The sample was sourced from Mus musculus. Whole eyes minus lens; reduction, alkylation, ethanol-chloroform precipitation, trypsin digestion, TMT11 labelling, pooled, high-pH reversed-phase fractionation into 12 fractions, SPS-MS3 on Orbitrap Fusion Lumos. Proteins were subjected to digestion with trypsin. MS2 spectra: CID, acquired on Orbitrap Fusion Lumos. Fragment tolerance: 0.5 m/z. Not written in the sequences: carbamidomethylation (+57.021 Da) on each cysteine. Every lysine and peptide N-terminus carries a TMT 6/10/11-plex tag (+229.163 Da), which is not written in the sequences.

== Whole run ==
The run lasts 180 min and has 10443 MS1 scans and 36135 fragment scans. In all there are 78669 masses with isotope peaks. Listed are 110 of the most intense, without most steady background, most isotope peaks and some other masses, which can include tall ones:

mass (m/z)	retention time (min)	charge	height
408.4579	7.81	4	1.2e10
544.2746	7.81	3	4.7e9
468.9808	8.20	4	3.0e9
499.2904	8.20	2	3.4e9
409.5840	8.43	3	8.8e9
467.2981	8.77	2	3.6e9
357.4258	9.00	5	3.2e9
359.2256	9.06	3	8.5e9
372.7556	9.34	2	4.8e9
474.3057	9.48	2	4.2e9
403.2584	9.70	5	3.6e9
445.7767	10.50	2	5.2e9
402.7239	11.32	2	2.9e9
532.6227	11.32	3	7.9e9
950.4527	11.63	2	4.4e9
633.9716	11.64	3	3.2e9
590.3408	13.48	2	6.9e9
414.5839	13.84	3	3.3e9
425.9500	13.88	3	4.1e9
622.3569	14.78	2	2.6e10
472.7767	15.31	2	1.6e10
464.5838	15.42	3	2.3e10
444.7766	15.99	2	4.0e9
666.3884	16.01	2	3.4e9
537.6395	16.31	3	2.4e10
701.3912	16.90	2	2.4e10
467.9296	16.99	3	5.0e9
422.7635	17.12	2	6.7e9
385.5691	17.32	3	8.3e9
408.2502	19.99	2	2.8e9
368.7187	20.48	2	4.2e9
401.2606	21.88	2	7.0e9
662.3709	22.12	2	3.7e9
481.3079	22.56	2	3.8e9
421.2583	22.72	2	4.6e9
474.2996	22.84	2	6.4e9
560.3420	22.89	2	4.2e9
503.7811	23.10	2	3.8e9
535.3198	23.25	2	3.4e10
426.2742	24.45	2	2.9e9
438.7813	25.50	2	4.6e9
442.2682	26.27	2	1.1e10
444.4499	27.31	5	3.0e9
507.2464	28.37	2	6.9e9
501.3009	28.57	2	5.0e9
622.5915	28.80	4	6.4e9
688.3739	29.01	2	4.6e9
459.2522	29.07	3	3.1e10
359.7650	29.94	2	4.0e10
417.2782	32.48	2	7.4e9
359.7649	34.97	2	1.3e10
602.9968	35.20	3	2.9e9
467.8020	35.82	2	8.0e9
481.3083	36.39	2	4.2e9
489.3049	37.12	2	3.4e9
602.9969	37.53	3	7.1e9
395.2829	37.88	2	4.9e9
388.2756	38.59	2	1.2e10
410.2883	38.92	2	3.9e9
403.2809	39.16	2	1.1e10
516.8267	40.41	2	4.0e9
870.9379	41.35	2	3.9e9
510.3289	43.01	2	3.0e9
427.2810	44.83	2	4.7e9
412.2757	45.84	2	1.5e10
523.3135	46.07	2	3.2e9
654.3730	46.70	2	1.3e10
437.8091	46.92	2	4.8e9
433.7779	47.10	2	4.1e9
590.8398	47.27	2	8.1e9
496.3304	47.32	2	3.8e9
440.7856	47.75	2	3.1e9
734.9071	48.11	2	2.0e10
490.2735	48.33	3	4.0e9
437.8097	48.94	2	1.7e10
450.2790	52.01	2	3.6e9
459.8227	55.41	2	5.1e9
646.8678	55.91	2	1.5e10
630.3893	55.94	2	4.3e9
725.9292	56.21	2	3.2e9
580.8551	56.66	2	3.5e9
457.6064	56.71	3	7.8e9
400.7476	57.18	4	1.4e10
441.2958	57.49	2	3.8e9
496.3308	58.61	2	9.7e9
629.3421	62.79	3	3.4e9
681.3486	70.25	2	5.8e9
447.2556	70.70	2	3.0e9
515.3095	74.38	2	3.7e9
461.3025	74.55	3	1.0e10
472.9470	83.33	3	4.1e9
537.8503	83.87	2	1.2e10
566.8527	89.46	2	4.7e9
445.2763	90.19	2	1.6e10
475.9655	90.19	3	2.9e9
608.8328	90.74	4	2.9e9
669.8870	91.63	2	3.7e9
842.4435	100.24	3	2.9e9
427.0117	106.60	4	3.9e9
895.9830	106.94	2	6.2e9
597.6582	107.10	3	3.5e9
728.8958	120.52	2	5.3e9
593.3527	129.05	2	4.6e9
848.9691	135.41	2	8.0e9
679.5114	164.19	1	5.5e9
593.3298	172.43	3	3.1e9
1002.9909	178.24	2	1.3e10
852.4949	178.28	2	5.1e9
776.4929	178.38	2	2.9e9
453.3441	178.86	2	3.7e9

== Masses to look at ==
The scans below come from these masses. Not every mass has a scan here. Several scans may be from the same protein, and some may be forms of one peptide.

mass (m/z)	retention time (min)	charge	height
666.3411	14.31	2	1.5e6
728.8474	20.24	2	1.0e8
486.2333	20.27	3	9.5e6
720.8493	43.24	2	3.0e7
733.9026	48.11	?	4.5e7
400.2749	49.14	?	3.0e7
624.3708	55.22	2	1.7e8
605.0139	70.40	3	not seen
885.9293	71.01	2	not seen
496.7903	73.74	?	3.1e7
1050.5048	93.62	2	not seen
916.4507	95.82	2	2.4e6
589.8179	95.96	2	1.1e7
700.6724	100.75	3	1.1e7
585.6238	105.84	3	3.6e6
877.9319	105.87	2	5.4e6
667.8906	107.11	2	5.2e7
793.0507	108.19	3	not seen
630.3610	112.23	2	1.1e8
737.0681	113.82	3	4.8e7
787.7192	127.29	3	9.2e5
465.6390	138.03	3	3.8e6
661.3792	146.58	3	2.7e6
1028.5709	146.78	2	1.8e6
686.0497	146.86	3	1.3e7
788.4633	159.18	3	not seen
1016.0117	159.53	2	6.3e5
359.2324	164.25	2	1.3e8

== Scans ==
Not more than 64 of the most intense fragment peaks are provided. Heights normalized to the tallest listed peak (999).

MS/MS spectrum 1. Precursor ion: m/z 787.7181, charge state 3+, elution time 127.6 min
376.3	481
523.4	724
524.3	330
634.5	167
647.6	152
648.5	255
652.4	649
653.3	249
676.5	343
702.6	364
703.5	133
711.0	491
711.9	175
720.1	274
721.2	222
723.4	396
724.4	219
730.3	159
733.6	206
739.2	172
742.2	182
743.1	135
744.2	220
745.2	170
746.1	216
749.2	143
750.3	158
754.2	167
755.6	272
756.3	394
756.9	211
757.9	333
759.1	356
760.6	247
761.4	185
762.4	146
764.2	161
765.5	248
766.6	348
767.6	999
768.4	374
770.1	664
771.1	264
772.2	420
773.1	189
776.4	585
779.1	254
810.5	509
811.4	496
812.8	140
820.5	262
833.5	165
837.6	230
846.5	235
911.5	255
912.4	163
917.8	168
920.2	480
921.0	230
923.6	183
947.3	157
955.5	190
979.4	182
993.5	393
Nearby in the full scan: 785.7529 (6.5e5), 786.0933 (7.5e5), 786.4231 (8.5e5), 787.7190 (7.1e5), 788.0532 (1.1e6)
Peak assignments: 376.3 = y1, 523.4 = y2, 524.3 = y2 M+1, 648.5 = y10 2+, 652.4 = y3, 653.3 = y3 M+1, 676.5 = b10 2+, 711.0 = b11-H2O 2+, 723.4 = y4, 724.4 = y4 M+1, 756.3 = y12 2+, 776.4 = b12 2+, 810.5 = y5, 846.5 = b14-H2O 2+, 920.2 = b15 2+, 923.6 = y6, 979.4 = b6, 993.5 = b16 2+
Proposed peptide: VMNM[Oxidation]EESNNGSLSAEFK, tentative, 50%; or VM[Oxidation]NMEESNNGSLSAEFK, tentative, 50%
Protein: Signal transducer and activator of transcription 3 (Stat3, P42227)

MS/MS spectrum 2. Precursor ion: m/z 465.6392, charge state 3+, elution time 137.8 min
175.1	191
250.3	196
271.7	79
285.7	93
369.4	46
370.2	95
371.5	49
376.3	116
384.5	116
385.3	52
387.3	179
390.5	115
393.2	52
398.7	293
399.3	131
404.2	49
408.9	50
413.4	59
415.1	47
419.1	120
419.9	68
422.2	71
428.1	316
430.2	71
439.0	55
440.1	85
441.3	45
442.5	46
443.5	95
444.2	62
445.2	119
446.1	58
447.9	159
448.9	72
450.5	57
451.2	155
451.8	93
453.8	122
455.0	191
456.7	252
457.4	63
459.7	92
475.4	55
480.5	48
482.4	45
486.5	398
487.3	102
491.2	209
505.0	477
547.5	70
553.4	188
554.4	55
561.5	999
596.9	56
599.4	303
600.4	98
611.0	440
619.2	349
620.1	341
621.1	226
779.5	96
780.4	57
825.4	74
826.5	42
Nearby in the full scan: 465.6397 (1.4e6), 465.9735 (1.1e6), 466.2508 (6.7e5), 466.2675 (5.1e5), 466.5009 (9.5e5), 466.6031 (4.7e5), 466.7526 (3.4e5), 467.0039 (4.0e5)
Peak assignments: 175.1 = y1, 250.3 = b2 2+, 285.7 = b3 2+, 370.2 = y3-NH3, 387.3 = y3, 398.7 = b5 2+, 413.4 = y7 2+, 459.7 = precursor-H2O 3+, 482.4 = b2-NH3, 486.5 = y4, 487.3 = y4 M+1, 505.0 = b7 2+, 553.4 = b3-NH3, 554.4 = b3-NH3 M+1, 561.5 = b8 2+, 599.4 = y5, 600.4 = y5 M+1, 611.0 = b9 2+, 825.4 = y7, 826.5 = y7 M+1
Proposed peptide: LRAPELVLVR, firm, 99%
Protein: 1-phosphatidylinositol 4,5-bisphosphate phosphodiesterase delta-3 (Plcd3, Q8K2J0)

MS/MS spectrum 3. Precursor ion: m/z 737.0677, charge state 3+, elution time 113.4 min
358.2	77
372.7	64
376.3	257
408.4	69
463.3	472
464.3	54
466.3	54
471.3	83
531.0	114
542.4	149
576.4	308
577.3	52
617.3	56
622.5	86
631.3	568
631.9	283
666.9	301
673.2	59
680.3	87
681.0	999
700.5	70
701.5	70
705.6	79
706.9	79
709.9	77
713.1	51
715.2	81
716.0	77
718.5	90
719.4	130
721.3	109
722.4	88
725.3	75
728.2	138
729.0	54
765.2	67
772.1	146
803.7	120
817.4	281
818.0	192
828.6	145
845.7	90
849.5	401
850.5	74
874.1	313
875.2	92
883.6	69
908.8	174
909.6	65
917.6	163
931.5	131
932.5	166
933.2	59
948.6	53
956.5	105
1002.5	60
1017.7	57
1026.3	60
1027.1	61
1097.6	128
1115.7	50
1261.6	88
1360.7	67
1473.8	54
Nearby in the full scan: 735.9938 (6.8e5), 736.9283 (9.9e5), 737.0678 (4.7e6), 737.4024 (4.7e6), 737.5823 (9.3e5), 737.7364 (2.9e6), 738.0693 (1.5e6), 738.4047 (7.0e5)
Peak assignments: 376.3 = y1, 463.3 = y2, 464.3 = y2 M+1, 466.3 = b6 2+, 531.0 = b7 2+, 576.4 = y3, 577.3 = y3 M+1, 622.5 = b9-H2O 2+, 631.3 = b9 2+, 681.0 = b10 2+, 719.4 = y4-NH3, 817.4 = b12 2+, 849.5 = y5, 850.5 = y5 M+1, 874.1 = b13 2+, 917.6 = b14 2+, 931.5 = b6, 948.6 = y6, 1261.6 = b9, 1360.7 = b10, 1473.8 = b11
Proposed peptide: RETVSEESNVLCLSK, firm, 99%
Protein: Elongation factor 2 (Eef2, P58252)

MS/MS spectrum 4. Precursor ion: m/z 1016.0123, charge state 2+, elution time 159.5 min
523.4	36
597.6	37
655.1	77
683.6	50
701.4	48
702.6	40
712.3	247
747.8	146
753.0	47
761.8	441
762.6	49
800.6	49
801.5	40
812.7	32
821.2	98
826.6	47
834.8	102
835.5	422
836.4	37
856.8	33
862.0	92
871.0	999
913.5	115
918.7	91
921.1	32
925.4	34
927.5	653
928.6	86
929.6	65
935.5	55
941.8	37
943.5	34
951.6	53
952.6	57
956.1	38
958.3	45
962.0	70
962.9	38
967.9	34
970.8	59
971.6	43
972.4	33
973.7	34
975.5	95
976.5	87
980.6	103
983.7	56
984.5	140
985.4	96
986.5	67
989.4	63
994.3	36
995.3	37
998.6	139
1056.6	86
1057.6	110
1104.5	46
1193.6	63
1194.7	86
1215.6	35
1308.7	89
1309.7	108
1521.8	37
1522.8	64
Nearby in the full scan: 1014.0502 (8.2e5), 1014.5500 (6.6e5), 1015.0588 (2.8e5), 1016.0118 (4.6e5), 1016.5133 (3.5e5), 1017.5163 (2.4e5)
Peak assignments: 701.4 = b4, 761.8 = b13 2+, 800.6 = b5, 928.6 = b6, 929.6 = b6 M+1, 975.5 = y9, 1056.6 = b8, 1193.6 = b9, 1308.7 = b10, 1521.8 = b13
Proposed peptide: ITQEVQGAHDGGVFALC, firm, 99%
Protein: Echinoderm microtubule-associated protein-like 2 (Eml2, Q7TNG5)

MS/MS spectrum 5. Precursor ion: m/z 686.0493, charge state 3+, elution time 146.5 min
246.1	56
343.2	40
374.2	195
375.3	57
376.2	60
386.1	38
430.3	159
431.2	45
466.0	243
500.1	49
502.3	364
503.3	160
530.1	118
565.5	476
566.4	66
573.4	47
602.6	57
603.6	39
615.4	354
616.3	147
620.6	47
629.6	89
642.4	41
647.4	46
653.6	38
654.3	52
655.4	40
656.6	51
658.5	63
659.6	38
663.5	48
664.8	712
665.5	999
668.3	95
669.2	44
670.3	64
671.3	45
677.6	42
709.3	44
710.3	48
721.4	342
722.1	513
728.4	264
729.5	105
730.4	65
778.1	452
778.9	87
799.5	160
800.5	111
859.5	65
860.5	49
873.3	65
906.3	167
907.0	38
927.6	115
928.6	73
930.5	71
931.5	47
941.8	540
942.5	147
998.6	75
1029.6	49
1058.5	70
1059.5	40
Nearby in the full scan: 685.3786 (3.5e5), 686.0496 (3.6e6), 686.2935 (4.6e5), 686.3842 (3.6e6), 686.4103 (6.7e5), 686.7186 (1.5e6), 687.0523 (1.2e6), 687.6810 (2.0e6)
Peak assignments: 246.1 = y2, 374.2 = y3, 375.3 = y3 M+1, 430.3 = b6 2+, 466.0 = b7 2+, 502.3 = y4, 530.1 = b8 2+, 565.5 = b9 2+, 615.4 = y5, 616.3 = y5 M+1, 629.6 = b10 2+, 664.8 = b11 2+, 721.4 = b12 2+, 728.4 = y6, 729.5 = y6 M+1, 778.1 = b13 2+, 799.5 = y7, 859.5 = b6, 906.3 = b15 2+, 927.6 = y8, 928.6 = y8 M+1, 930.5 = b7, 931.5 = b7 M+1, 941.8 = b16 2+, 998.6 = y9, 1058.5 = b8, 1059.5 = b8 M+1
Proposed peptide: TISAQEAQAQAILQQAR, firm, 99%
Protein: Collagen alpha-1(XI) chain (Col11a1, Q61245)

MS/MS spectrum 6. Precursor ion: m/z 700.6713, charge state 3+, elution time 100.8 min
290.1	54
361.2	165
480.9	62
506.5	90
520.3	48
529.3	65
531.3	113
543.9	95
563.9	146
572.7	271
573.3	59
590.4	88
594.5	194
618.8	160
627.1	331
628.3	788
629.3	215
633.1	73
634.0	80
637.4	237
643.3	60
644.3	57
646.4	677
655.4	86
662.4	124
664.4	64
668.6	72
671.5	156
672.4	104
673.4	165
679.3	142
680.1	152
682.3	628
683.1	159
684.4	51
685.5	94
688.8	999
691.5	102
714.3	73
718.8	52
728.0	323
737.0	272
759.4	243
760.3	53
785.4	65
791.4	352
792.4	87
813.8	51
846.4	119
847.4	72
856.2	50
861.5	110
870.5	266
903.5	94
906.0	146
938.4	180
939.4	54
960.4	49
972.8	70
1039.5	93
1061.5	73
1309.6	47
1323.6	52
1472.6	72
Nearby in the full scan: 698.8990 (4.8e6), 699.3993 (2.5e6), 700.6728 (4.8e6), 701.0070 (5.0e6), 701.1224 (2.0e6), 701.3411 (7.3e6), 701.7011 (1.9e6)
Peak assignments: 290.1 = y2, 361.2 = y3, 520.3 = y9 2+, 529.3 = b3, 531.3 = y5 or b9 2+, 572.7 = b10-H2O 2+, 590.4 = y11-H2O 2+, 618.8 = y12-H2O 2+, 628.3 = y6 or b4, 646.4 = b11-H2O 2+, 655.4 = b11 2+, 662.4 = y13-H2O 2+, 671.5 = y13 2+, 728.0 = b12-H2O 2+ or y14-H2O 2+, 737.0 = y14 2+ or b12 2+, 759.4 = b5, 760.3 = b5 M+1, 785.4 = b13 2+, 791.4 = y7, 792.4 = y7 M+1, 813.8 = b14 2+, 846.4 = b6, 847.4 = b6 M+1, 861.5 = b15-H2O 2+, 870.5 = b15 2+, 903.5 = b7, 906.0 = b16 2+, 938.4 = y8, 939.4 = y8 M+1, 960.4 = b8, 1039.5 = y9, 1061.5 = b9, 1309.6 = b11, 1323.6 = y13-H2O
Proposed peptide: ANNVMSGGTTM[Oxidation]YPGIADR, good, 90%; or ANNVMSGGTTMYP[Oxidation]GIADR, speculative, 10%
Protein: Actin, alpha skeletal muscle (Acta1, P68134)

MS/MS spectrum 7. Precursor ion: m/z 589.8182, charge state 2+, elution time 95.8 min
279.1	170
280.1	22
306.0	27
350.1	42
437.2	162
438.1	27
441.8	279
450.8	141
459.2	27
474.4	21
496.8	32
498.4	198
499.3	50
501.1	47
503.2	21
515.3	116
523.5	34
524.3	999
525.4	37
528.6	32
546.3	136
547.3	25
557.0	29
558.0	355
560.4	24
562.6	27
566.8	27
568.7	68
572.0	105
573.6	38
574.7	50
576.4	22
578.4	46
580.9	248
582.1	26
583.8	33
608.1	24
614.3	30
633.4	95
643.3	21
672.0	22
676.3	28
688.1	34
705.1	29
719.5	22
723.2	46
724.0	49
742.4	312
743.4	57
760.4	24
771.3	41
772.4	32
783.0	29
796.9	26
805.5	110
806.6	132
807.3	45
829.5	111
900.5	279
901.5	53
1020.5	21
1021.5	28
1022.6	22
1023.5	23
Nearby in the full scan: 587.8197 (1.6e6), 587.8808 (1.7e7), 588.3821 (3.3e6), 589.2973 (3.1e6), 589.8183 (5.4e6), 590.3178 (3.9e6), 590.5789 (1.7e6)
Peak assignments: 279.1 = y2, 350.1 = y3, 437.2 = y4, 438.1 = y4 M+1, 459.2 = b2, 546.3 = b3, 547.3 = b3 M+1, 580.9 = precursor-H2O 2+, 633.4 = y6, 643.3 = b4, 742.4 = b5, 743.4 = b5 M+1, 829.5 = b6, 900.5 = b7, 901.5 = b7 M+1
Proposed peptide: QTSPVSAM[Oxidation]L, firm, 99%
Protein: EGF-containing fibulin-like extracellular matrix protein 1 (Efemp1, Q8BPB5)

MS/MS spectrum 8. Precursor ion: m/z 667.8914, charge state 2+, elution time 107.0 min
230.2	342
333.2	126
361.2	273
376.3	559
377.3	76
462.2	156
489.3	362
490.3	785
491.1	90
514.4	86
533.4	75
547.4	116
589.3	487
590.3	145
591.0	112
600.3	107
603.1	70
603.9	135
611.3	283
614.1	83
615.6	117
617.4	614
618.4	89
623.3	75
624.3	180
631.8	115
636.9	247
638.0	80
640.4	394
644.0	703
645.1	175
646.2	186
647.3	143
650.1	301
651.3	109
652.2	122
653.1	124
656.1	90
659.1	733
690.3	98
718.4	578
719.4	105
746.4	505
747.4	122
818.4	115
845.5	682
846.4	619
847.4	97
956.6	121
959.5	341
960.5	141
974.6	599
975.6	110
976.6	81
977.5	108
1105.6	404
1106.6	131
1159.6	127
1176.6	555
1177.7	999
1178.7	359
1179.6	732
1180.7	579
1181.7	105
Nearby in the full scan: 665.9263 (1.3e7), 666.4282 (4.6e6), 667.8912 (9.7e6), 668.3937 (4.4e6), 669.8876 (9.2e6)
Peak assignments: 333.2 = a1, 361.2 = b1, 376.3 = y1, 377.3 = y1 M+1, 462.2 = a2, 489.3 = y2, 490.3 = b2, 491.1 = b2 M+1, 589.3 = b3, 590.3 = b3 M+1, 600.3 = y3-NH3, 617.4 = y3, 618.4 = y3 M+1, 659.1 = precursor-H2O 2+, 718.4 = b4, 719.4 = b4 M+1, 746.4 = y4, 747.4 = y4 M+1, 845.5 = y5, 956.6 = y6-H2O, 959.5 = b6, 960.5 = b6 M+1, 974.6 = y6, 975.6 = y6 M+1
Proposed peptide: MEVEQLK, firm, 99%
Protein: Guanine nucleotide-binding protein G(I)/G(S)/G(O) subunit gamma-T2 (Gngt2, Q61017)

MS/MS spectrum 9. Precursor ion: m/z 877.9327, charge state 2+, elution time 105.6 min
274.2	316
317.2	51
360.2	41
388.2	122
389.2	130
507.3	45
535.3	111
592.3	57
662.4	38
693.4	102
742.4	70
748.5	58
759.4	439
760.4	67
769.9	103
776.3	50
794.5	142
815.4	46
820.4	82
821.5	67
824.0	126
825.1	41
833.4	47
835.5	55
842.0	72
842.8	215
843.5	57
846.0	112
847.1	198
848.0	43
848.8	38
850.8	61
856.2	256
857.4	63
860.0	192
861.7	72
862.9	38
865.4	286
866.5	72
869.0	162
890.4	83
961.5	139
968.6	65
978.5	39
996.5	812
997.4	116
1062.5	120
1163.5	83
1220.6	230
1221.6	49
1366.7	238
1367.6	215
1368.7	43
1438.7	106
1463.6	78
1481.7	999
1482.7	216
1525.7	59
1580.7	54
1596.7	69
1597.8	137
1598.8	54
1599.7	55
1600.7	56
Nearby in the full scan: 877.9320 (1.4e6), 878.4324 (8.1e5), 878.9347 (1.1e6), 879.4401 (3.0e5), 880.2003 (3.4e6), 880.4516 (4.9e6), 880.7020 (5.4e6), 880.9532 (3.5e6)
Peak assignments: 274.2 = y2, 317.2 = b1, 360.2 = a2, 388.2 = b2, 389.2 = y3, 507.3 = a3, 535.3 = b3, 592.3 = b4, 662.4 = y6, 693.4 = b5, 742.4 = y7-NH3, 759.4 = y7, 760.4 = y7 M+1, 776.3 = b6-H2O, 794.5 = b6, 865.4 = b7, 866.5 = b7 M+1, 869.0 = precursor-H2O 2+, 890.4 = y8, 961.5 = y9, 968.6 = a8, 978.5 = b8-H2O, 996.5 = b8, 997.4 = b8 M+1, 1062.5 = y10, 1163.5 = y11, 1220.6 = y12, 1221.6 = y12 M+1, 1366.7 = b12, 1367.6 = y13, 1368.7 = y13 M+1, 1438.7 = y14, 1463.6 = b13-H2O, 1481.7 = b13, 1482.7 = b13 M+1, 1580.7 = b14
Proposed peptide: SAFGTTAMPGTDDVR, firm, 99%
Protein: Melanophilin (Mlph, Q91V27)

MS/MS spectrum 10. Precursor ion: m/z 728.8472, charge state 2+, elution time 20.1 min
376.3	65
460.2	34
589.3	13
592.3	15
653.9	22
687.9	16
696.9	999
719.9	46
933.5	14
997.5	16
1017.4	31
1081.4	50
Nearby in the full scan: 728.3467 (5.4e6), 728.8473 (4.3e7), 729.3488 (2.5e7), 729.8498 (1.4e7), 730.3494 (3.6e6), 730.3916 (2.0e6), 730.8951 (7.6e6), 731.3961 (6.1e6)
Peak assignments: 376.3 = y1, 460.2 = b2, 589.3 = b3, 592.3 = y3, 719.9 = precursor-H2O 2+, 997.5 = y6, 1081.4 = b7
Proposed peptide: DDEM[Oxidation]ETDK, good, 90%
Protein: Proteasome activator complex subunit 2 (Psme2, P97372)

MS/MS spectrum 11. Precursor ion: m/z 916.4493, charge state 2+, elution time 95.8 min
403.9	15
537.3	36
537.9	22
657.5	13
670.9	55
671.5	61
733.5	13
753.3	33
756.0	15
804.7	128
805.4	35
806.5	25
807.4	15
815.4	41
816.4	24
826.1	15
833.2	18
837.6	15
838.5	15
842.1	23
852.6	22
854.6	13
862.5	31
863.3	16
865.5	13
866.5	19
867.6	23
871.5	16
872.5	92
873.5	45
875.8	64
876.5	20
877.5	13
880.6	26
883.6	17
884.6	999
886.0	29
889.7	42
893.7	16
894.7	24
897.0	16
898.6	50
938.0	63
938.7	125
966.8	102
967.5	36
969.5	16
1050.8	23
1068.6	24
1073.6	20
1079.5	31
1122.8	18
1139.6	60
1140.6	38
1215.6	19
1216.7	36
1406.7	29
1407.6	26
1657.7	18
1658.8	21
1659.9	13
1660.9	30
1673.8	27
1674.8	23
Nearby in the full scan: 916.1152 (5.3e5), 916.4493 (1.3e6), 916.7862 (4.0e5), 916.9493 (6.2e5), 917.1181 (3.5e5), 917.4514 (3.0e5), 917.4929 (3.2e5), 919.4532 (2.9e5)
Peak assignments: 753.3 = y4, 938.7 = a6, 966.8 = b6, 967.5 = y6, 1068.6 = y7, 1079.5 = b7
Proposed peptide: NCM[Oxidation]LTTLCCGK, good, 90%
Protein: Rhodopsin (Rho, P15409)

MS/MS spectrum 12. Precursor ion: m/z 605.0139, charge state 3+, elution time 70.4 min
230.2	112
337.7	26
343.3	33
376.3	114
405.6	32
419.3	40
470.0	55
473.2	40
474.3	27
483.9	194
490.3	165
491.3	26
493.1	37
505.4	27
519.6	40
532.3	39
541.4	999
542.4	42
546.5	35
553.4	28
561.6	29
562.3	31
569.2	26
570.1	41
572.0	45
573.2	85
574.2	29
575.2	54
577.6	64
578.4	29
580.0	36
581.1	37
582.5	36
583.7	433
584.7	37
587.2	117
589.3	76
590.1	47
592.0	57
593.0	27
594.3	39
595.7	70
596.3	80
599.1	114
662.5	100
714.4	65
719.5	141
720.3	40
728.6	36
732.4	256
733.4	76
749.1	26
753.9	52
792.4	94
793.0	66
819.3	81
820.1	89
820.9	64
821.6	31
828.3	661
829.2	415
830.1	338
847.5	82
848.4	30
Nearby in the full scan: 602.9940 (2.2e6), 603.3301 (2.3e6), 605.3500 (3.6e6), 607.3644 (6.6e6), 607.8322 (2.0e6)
Peak assignments: 376.3 = y1, 483.9 = b4 2+, 490.3 = y2, 491.3 = y2 M+1, 541.4 = b5 2+, 599.1 = precursor-H2O 3+, 662.5 = b7 2+, 719.5 = b8 2+, 732.4 = y4, 733.4 = y4 M+1, 847.5 = y5, 848.4 = y5 M+1
Proposed peptide: SKYEDEINK, firm, 99%
Protein: Keratin, type II cytoskeletal 6A (Krt6a, P50446) (or a close relative)

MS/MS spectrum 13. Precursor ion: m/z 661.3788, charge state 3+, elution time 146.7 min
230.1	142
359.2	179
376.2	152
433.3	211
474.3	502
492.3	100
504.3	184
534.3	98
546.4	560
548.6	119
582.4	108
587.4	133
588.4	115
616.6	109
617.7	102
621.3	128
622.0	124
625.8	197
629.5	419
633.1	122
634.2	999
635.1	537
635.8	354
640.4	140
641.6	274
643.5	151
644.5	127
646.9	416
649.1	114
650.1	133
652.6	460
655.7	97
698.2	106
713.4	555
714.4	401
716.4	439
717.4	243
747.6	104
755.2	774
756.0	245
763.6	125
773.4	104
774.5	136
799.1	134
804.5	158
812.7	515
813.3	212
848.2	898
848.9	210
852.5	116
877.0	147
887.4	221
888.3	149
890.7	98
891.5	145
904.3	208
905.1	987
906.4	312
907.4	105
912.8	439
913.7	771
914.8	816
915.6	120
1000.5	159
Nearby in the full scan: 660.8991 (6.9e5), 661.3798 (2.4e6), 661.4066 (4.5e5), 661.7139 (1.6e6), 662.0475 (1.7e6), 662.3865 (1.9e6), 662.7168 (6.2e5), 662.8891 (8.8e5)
Peak assignments: 359.2 = y3 or b1, 474.3 = b2, 548.6 = y10 2+ or b8-H2O 2+, 587.4 = b3, 634.2 = y12 2+, 635.8 = b9 2+, 655.7 = precursor-H2O 3+, 713.4 = y7, 716.4 = b4, 717.4 = b4 M+1, 755.2 = y14 2+, 773.4 = b5, 812.7 = y15 2+ or b13 2+, 848.2 = b14 2+, 887.4 = b6, 888.3 = b6 M+1, 1000.5 = b7
Proposed peptide: EDIEGNLLRPTGVALR, firm, 99%
Protein: Dysferlin (Dysf, Q9ESD7)

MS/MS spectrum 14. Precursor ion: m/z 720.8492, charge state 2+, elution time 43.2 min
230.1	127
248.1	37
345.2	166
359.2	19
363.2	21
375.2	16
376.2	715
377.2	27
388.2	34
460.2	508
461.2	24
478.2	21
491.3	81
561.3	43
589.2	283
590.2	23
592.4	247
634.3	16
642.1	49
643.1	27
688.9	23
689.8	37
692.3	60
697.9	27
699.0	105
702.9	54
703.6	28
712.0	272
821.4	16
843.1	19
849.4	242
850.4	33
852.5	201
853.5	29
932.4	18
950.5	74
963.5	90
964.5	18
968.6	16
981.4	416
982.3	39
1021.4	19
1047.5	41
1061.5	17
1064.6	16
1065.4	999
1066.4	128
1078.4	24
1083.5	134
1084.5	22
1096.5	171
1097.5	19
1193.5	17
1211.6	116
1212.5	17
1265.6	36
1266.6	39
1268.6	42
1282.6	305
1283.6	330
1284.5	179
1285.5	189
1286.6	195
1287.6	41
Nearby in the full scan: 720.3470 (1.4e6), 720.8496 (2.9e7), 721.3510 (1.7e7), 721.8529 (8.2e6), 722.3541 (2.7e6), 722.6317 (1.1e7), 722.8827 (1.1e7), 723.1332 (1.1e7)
Compared with scan 10, the neutral mass is about 16.00 Da lighter. Shared peaks include scan 10's b2, b3, y1 and y3. Moved by the same mass: scan 10's b7 to 1065.4, y6 to 981.4.
Peak assignments: 345.2 = b1, 376.2 = y1, 377.2 = y1 M+1, 460.2 = b2, 461.2 = b2 M+1, 491.3 = y2, 561.3 = a3, 589.2 = b3, 590.2 = b3 M+1, 592.4 = y3, 692.3 = a4, 712.0 = precursor-H2O 2+, 849.4 = b5, 850.4 = b5 M+1, 852.5 = y5, 853.5 = y5 M+1, 932.4 = b6-H2O, 950.5 = b6, 963.5 = y6-H2O, 981.4 = y6, 982.3 = y6 M+1, 1047.5 = b7-H2O, 1065.4 = b7, 1066.4 = b7 M+1, 1078.4 = y7-H2O, 1096.5 = y7, 1097.5 = y7 M+1
Proposed peptide: DDEMETDK, firm, 99%
Protein: Proteasome activator complex subunit 2 (Psme2, P97372)

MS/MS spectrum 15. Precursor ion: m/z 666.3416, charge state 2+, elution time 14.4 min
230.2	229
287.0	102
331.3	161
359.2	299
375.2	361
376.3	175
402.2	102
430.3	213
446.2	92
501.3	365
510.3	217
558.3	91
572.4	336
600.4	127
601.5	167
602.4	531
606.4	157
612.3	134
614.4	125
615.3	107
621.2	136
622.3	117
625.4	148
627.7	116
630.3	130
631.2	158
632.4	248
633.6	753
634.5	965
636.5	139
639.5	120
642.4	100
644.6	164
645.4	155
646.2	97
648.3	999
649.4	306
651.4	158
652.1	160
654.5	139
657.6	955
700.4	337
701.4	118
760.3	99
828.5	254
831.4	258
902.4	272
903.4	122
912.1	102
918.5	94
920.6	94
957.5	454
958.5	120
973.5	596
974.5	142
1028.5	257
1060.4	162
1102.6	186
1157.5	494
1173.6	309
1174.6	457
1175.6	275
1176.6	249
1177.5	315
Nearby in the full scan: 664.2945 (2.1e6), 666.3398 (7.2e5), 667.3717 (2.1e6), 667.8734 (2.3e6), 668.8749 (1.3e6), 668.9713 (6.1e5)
Peak assignments: 331.3 = a1, 359.2 = b1, 375.2 = y3, 402.2 = a2, 430.3 = b2, 501.3 = b3, 572.4 = b4, 632.4 = y5, 657.6 = precursor-H2O 2+, 700.4 = b5, 701.4 = b5 M+1, 760.3 = y6, 828.5 = b6, 831.4 = y7, 902.4 = y8, 903.4 = y8 M+1, 957.5 = b7, 958.5 = b7 M+1, 973.5 = y9, 974.5 = y9 M+1, 1028.5 = b8, 1157.5 = b9
Proposed peptide: EAAAQQEAER, firm, 99%
Protein: TBC1 domain family member 20 (Tbc1d20, Q9D9I4)

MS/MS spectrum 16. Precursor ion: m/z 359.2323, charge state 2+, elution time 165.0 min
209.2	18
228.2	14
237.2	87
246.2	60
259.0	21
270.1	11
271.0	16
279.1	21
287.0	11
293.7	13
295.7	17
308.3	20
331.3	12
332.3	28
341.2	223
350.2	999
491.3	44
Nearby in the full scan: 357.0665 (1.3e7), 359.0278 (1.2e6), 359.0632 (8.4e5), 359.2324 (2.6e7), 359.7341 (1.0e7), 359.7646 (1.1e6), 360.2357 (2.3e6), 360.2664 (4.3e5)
Peak assignments: -
Proposed peptide: none found

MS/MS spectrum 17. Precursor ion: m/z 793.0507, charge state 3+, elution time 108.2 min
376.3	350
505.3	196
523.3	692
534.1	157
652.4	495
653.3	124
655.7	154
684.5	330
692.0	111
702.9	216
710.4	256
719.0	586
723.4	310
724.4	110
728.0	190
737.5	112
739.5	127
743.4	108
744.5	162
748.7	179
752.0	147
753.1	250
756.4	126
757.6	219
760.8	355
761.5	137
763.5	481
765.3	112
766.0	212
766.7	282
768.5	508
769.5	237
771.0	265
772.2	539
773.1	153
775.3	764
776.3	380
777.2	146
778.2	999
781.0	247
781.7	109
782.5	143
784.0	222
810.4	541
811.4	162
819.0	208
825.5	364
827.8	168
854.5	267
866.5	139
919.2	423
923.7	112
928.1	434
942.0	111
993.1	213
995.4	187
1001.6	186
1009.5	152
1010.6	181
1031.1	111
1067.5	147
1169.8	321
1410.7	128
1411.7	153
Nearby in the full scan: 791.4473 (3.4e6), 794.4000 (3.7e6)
Peak assignments: 376.3 = y1, 505.3 = y2-H2O, 523.3 = y2, 652.4 = y3, 653.3 = y3 M+1, 655.7 = b9 2+, 684.5 = b10 2+, 692.0 = y11 2+, 719.0 = b11-H2O 2+, 723.4 = y4, 724.4 = y4 M+1, 728.0 = b11 2+, 737.5 = b4, 756.4 = y12 2+, 775.3 = b12-H2O 2+, 810.4 = y5, 811.4 = y5 M+1, 819.0 = b13-H2O 2+, 827.8 = b13 2+, 854.5 = b14-H2O 2+, 866.5 = b5, 928.1 = b15 2+, 995.4 = b6, 1001.6 = b16 2+, 1010.6 = y7, 1067.5 = y8
Proposed peptide: VM[Oxidation]NM[Oxidation]EESNNGSLSAEFK, firm, 99%
Protein: Signal transducer and activator of transcription 3 (Stat3, P42227)

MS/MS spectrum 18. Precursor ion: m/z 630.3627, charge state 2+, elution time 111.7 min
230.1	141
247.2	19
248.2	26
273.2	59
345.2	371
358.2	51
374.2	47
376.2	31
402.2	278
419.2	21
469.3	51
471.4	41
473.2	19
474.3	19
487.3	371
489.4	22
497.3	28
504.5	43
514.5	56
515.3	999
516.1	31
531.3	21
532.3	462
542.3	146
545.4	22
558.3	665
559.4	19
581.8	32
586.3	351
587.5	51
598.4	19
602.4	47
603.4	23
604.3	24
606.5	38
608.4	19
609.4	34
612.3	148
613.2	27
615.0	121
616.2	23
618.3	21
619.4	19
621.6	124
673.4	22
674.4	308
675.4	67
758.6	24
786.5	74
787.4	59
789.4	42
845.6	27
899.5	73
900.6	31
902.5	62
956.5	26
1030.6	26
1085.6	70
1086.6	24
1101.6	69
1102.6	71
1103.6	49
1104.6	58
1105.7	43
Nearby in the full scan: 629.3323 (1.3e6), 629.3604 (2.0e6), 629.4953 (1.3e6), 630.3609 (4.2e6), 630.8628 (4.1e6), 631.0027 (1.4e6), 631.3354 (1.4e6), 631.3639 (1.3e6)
Peak assignments: 358.2 = b1, 471.4 = b2, 558.3 = a3, 586.3 = b3, 621.6 = precursor-H2O 2+, 673.4 = b4, 674.4 = y6, 675.4 = y6 M+1, 786.5 = b5, 789.4 = y7, 899.5 = b6, 900.6 = b6 M+1, 902.5 = y8, 956.5 = b7, 1085.6 = b8, 1086.6 = b8 M+1
Proposed peptide: QLDSIIGER, fair, 70%; or QLDSLLGER, speculative, 25%
Protein: Keratin, type II cytoskeletal 6A (Krt6a, P50446) (or a close relative)

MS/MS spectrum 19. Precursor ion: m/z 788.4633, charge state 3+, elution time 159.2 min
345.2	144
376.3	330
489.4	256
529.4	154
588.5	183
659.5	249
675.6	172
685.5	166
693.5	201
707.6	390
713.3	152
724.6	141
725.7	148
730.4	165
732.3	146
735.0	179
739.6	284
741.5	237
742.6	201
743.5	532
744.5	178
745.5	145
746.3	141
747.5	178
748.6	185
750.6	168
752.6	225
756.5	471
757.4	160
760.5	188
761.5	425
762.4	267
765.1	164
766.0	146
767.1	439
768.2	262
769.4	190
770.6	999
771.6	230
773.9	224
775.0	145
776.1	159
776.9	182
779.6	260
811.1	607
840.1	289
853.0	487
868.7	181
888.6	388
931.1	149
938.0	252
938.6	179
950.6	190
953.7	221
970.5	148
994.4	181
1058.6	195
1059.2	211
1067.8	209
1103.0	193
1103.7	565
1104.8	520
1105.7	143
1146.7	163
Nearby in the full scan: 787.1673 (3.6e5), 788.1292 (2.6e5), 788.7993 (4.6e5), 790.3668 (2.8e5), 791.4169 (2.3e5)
Peak assignments: -
Proposed peptide: unidentified

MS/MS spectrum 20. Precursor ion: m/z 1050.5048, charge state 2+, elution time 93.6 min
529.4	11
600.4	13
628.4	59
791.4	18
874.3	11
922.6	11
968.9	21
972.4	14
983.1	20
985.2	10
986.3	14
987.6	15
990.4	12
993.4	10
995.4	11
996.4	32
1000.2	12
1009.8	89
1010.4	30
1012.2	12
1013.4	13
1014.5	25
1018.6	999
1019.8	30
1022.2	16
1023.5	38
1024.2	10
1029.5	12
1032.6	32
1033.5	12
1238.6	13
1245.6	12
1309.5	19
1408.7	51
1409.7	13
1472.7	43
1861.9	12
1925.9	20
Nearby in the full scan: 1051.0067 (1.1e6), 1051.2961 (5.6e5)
Peak assignments: 791.4 = y7, 1023.5 = y9, 1309.5 = b11
Proposed peptide: ANNVM[Oxidation]SGGTTMYPGIADR, good, 90%
Protein: Actin, alpha skeletal muscle (Acta1, P68134)

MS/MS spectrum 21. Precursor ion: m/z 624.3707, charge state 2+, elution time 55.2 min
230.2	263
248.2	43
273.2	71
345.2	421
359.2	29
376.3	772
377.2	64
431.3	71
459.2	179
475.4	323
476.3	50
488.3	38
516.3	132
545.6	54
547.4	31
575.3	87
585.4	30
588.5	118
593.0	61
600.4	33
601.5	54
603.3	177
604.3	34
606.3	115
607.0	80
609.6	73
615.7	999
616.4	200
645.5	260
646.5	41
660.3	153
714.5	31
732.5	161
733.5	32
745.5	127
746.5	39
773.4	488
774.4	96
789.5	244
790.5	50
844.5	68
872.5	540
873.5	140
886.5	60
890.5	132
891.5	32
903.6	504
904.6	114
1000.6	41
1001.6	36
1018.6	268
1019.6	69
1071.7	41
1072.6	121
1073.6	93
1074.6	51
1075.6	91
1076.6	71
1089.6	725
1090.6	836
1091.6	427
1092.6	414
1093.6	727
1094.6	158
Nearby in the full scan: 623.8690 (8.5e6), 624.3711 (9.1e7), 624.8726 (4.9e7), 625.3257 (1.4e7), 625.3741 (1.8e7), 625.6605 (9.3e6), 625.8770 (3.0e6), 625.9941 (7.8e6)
Peak assignments: 345.2 = b1, 359.2 = y1-NH3, 376.3 = y1, 377.2 = y1 M+1, 431.3 = a2, 459.2 = b2, 475.4 = y2, 476.3 = y2 M+1, 488.3 = a3, 516.3 = b3, 575.3 = a4, 585.4 = b4-H2O, 588.5 = y3, 603.3 = b4, 604.3 = b4 M+1, 615.7 = precursor-H2O 2+, 645.5 = y4, 646.5 = y4 M+1, 660.3 = b5, 714.5 = y5-H2O, 732.5 = y5, 733.5 = y5 M+1, 745.5 = a6, 773.4 = b6, 774.4 = b6 M+1, 789.5 = y6, 790.5 = y6 M+1, 844.5 = a7, 872.5 = b7, 873.5 = b7 M+1, 886.5 = y7-NH3, 903.6 = y7, 904.6 = y7 M+1
Proposed peptide: DNGSGLVK, firm, 99%
Protein: Actin, alpha skeletal muscle (Acta1, P68134) (or a close relative)

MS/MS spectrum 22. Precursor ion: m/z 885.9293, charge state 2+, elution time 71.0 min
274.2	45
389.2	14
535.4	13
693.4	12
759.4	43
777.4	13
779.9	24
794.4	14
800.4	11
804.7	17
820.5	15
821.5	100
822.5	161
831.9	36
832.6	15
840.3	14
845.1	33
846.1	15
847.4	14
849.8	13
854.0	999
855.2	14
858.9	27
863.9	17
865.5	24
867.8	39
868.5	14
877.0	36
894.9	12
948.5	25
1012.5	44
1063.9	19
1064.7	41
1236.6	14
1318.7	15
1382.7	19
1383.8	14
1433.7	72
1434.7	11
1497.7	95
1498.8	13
Against scan 9, the neutral mass is about 15.99 Da heavier. Recurring here: that scan's b3, b5, b6, b7, y2, y3 and y7. Shifted by that mass: that scan's b8 to 1012.5, b12 to 1382.7, b13 to 1497.7.
Peak assignments: 274.2 = y2, 389.2 = y3, 535.4 = b3, 693.4 = b5, 759.4 = y7, 794.4 = b6, 865.5 = b7, 877.0 = precursor-H2O 2+, 1012.5 = b8, 1382.7 = b12, 1383.8 = b12 M+1, 1497.7 = b13, 1498.8 = b13 M+1
Proposed peptide: SAFGTTAM[Oxidation]PGTDDVR, good, 90%
Protein: Melanophilin (Mlph, Q91V27)

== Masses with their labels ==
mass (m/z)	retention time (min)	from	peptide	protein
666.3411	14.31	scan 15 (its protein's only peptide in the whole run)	EAAAQQEAER	Tbc1d20 (rests on one peptide)
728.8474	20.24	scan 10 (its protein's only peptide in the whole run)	DDEM[Oxidation]ETDK	Psme2 (rests on one peptide)
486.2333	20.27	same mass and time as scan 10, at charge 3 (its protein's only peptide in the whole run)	DDEM[Oxidation]ETDK	Psme2 (rests on one peptide)
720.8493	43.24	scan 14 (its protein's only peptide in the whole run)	DDEMETDK	Psme2 (rests on one peptide)
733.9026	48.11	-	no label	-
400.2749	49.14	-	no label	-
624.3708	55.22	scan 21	DNGSGLVK	Acta1 (or a close relative)
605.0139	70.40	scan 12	SKYEDEINK	Krt6a (or a close relative)
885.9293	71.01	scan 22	SAFGTTAM[Oxidation]PGTDDVR	Mlph
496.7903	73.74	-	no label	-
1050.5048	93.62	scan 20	ANNVM[Oxidation]SGGTTMYPGIADR	Acta1
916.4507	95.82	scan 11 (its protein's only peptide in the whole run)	NCM[Oxidation]LTTLCCGK	Rho (rests on one peptide)
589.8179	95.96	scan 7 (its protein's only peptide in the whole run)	QTSPVSAM[Oxidation]L	Efemp1 (rests on one peptide)
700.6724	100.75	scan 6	ANNVMSGGTTM[Oxidation]YPGIADR (site uncertain)	Acta1
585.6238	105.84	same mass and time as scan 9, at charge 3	SAFGTTAMPGTDDVR	Mlph
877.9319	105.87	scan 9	SAFGTTAMPGTDDVR	Mlph
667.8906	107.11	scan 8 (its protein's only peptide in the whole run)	MEVEQLK	Gngt2 (rests on one peptide)
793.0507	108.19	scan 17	VM[Oxidation]NM[Oxidation]EESNNGSLSAEFK	Stat3
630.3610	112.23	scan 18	QLDSIIGER (I or L uncertain)	Krt6a (or a close relative)
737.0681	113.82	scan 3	RETVSEESNVLCLSK	Eef2
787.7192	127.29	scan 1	VMNM[Oxidation]EESNNGSLSAEFK (site uncertain)	Stat3
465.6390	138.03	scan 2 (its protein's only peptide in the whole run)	LRAPELVLVR	Plcd3 (rests on one peptide)
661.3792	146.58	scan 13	EDIEGNLLRPTGVALR	Dysf
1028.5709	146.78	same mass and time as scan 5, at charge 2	TISAQEAQAQAILQQAR	Col11a1
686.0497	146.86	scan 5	TISAQEAQAQAILQQAR	Col11a1
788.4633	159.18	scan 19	no label	-
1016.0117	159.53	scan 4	ITQEVQGAHDGGVFALC	Eml2
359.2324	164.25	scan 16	no label	-

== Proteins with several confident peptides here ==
- Scans 6, 20 and 21: 2 peptides of Actin, alpha skeletal muscle (Acta1, P68134). These scans cover residues 13-20 and 297-314 of its 377 residues. 1 of the peptides could also come from a close relative.
- Scans 12 and 18: 2 peptides of Keratin, type II cytoskeletal 6A (Krt6a, P50446). These scans cover residues 213-221 and 240-248 of its 553 residues. Each could also come from a close relative.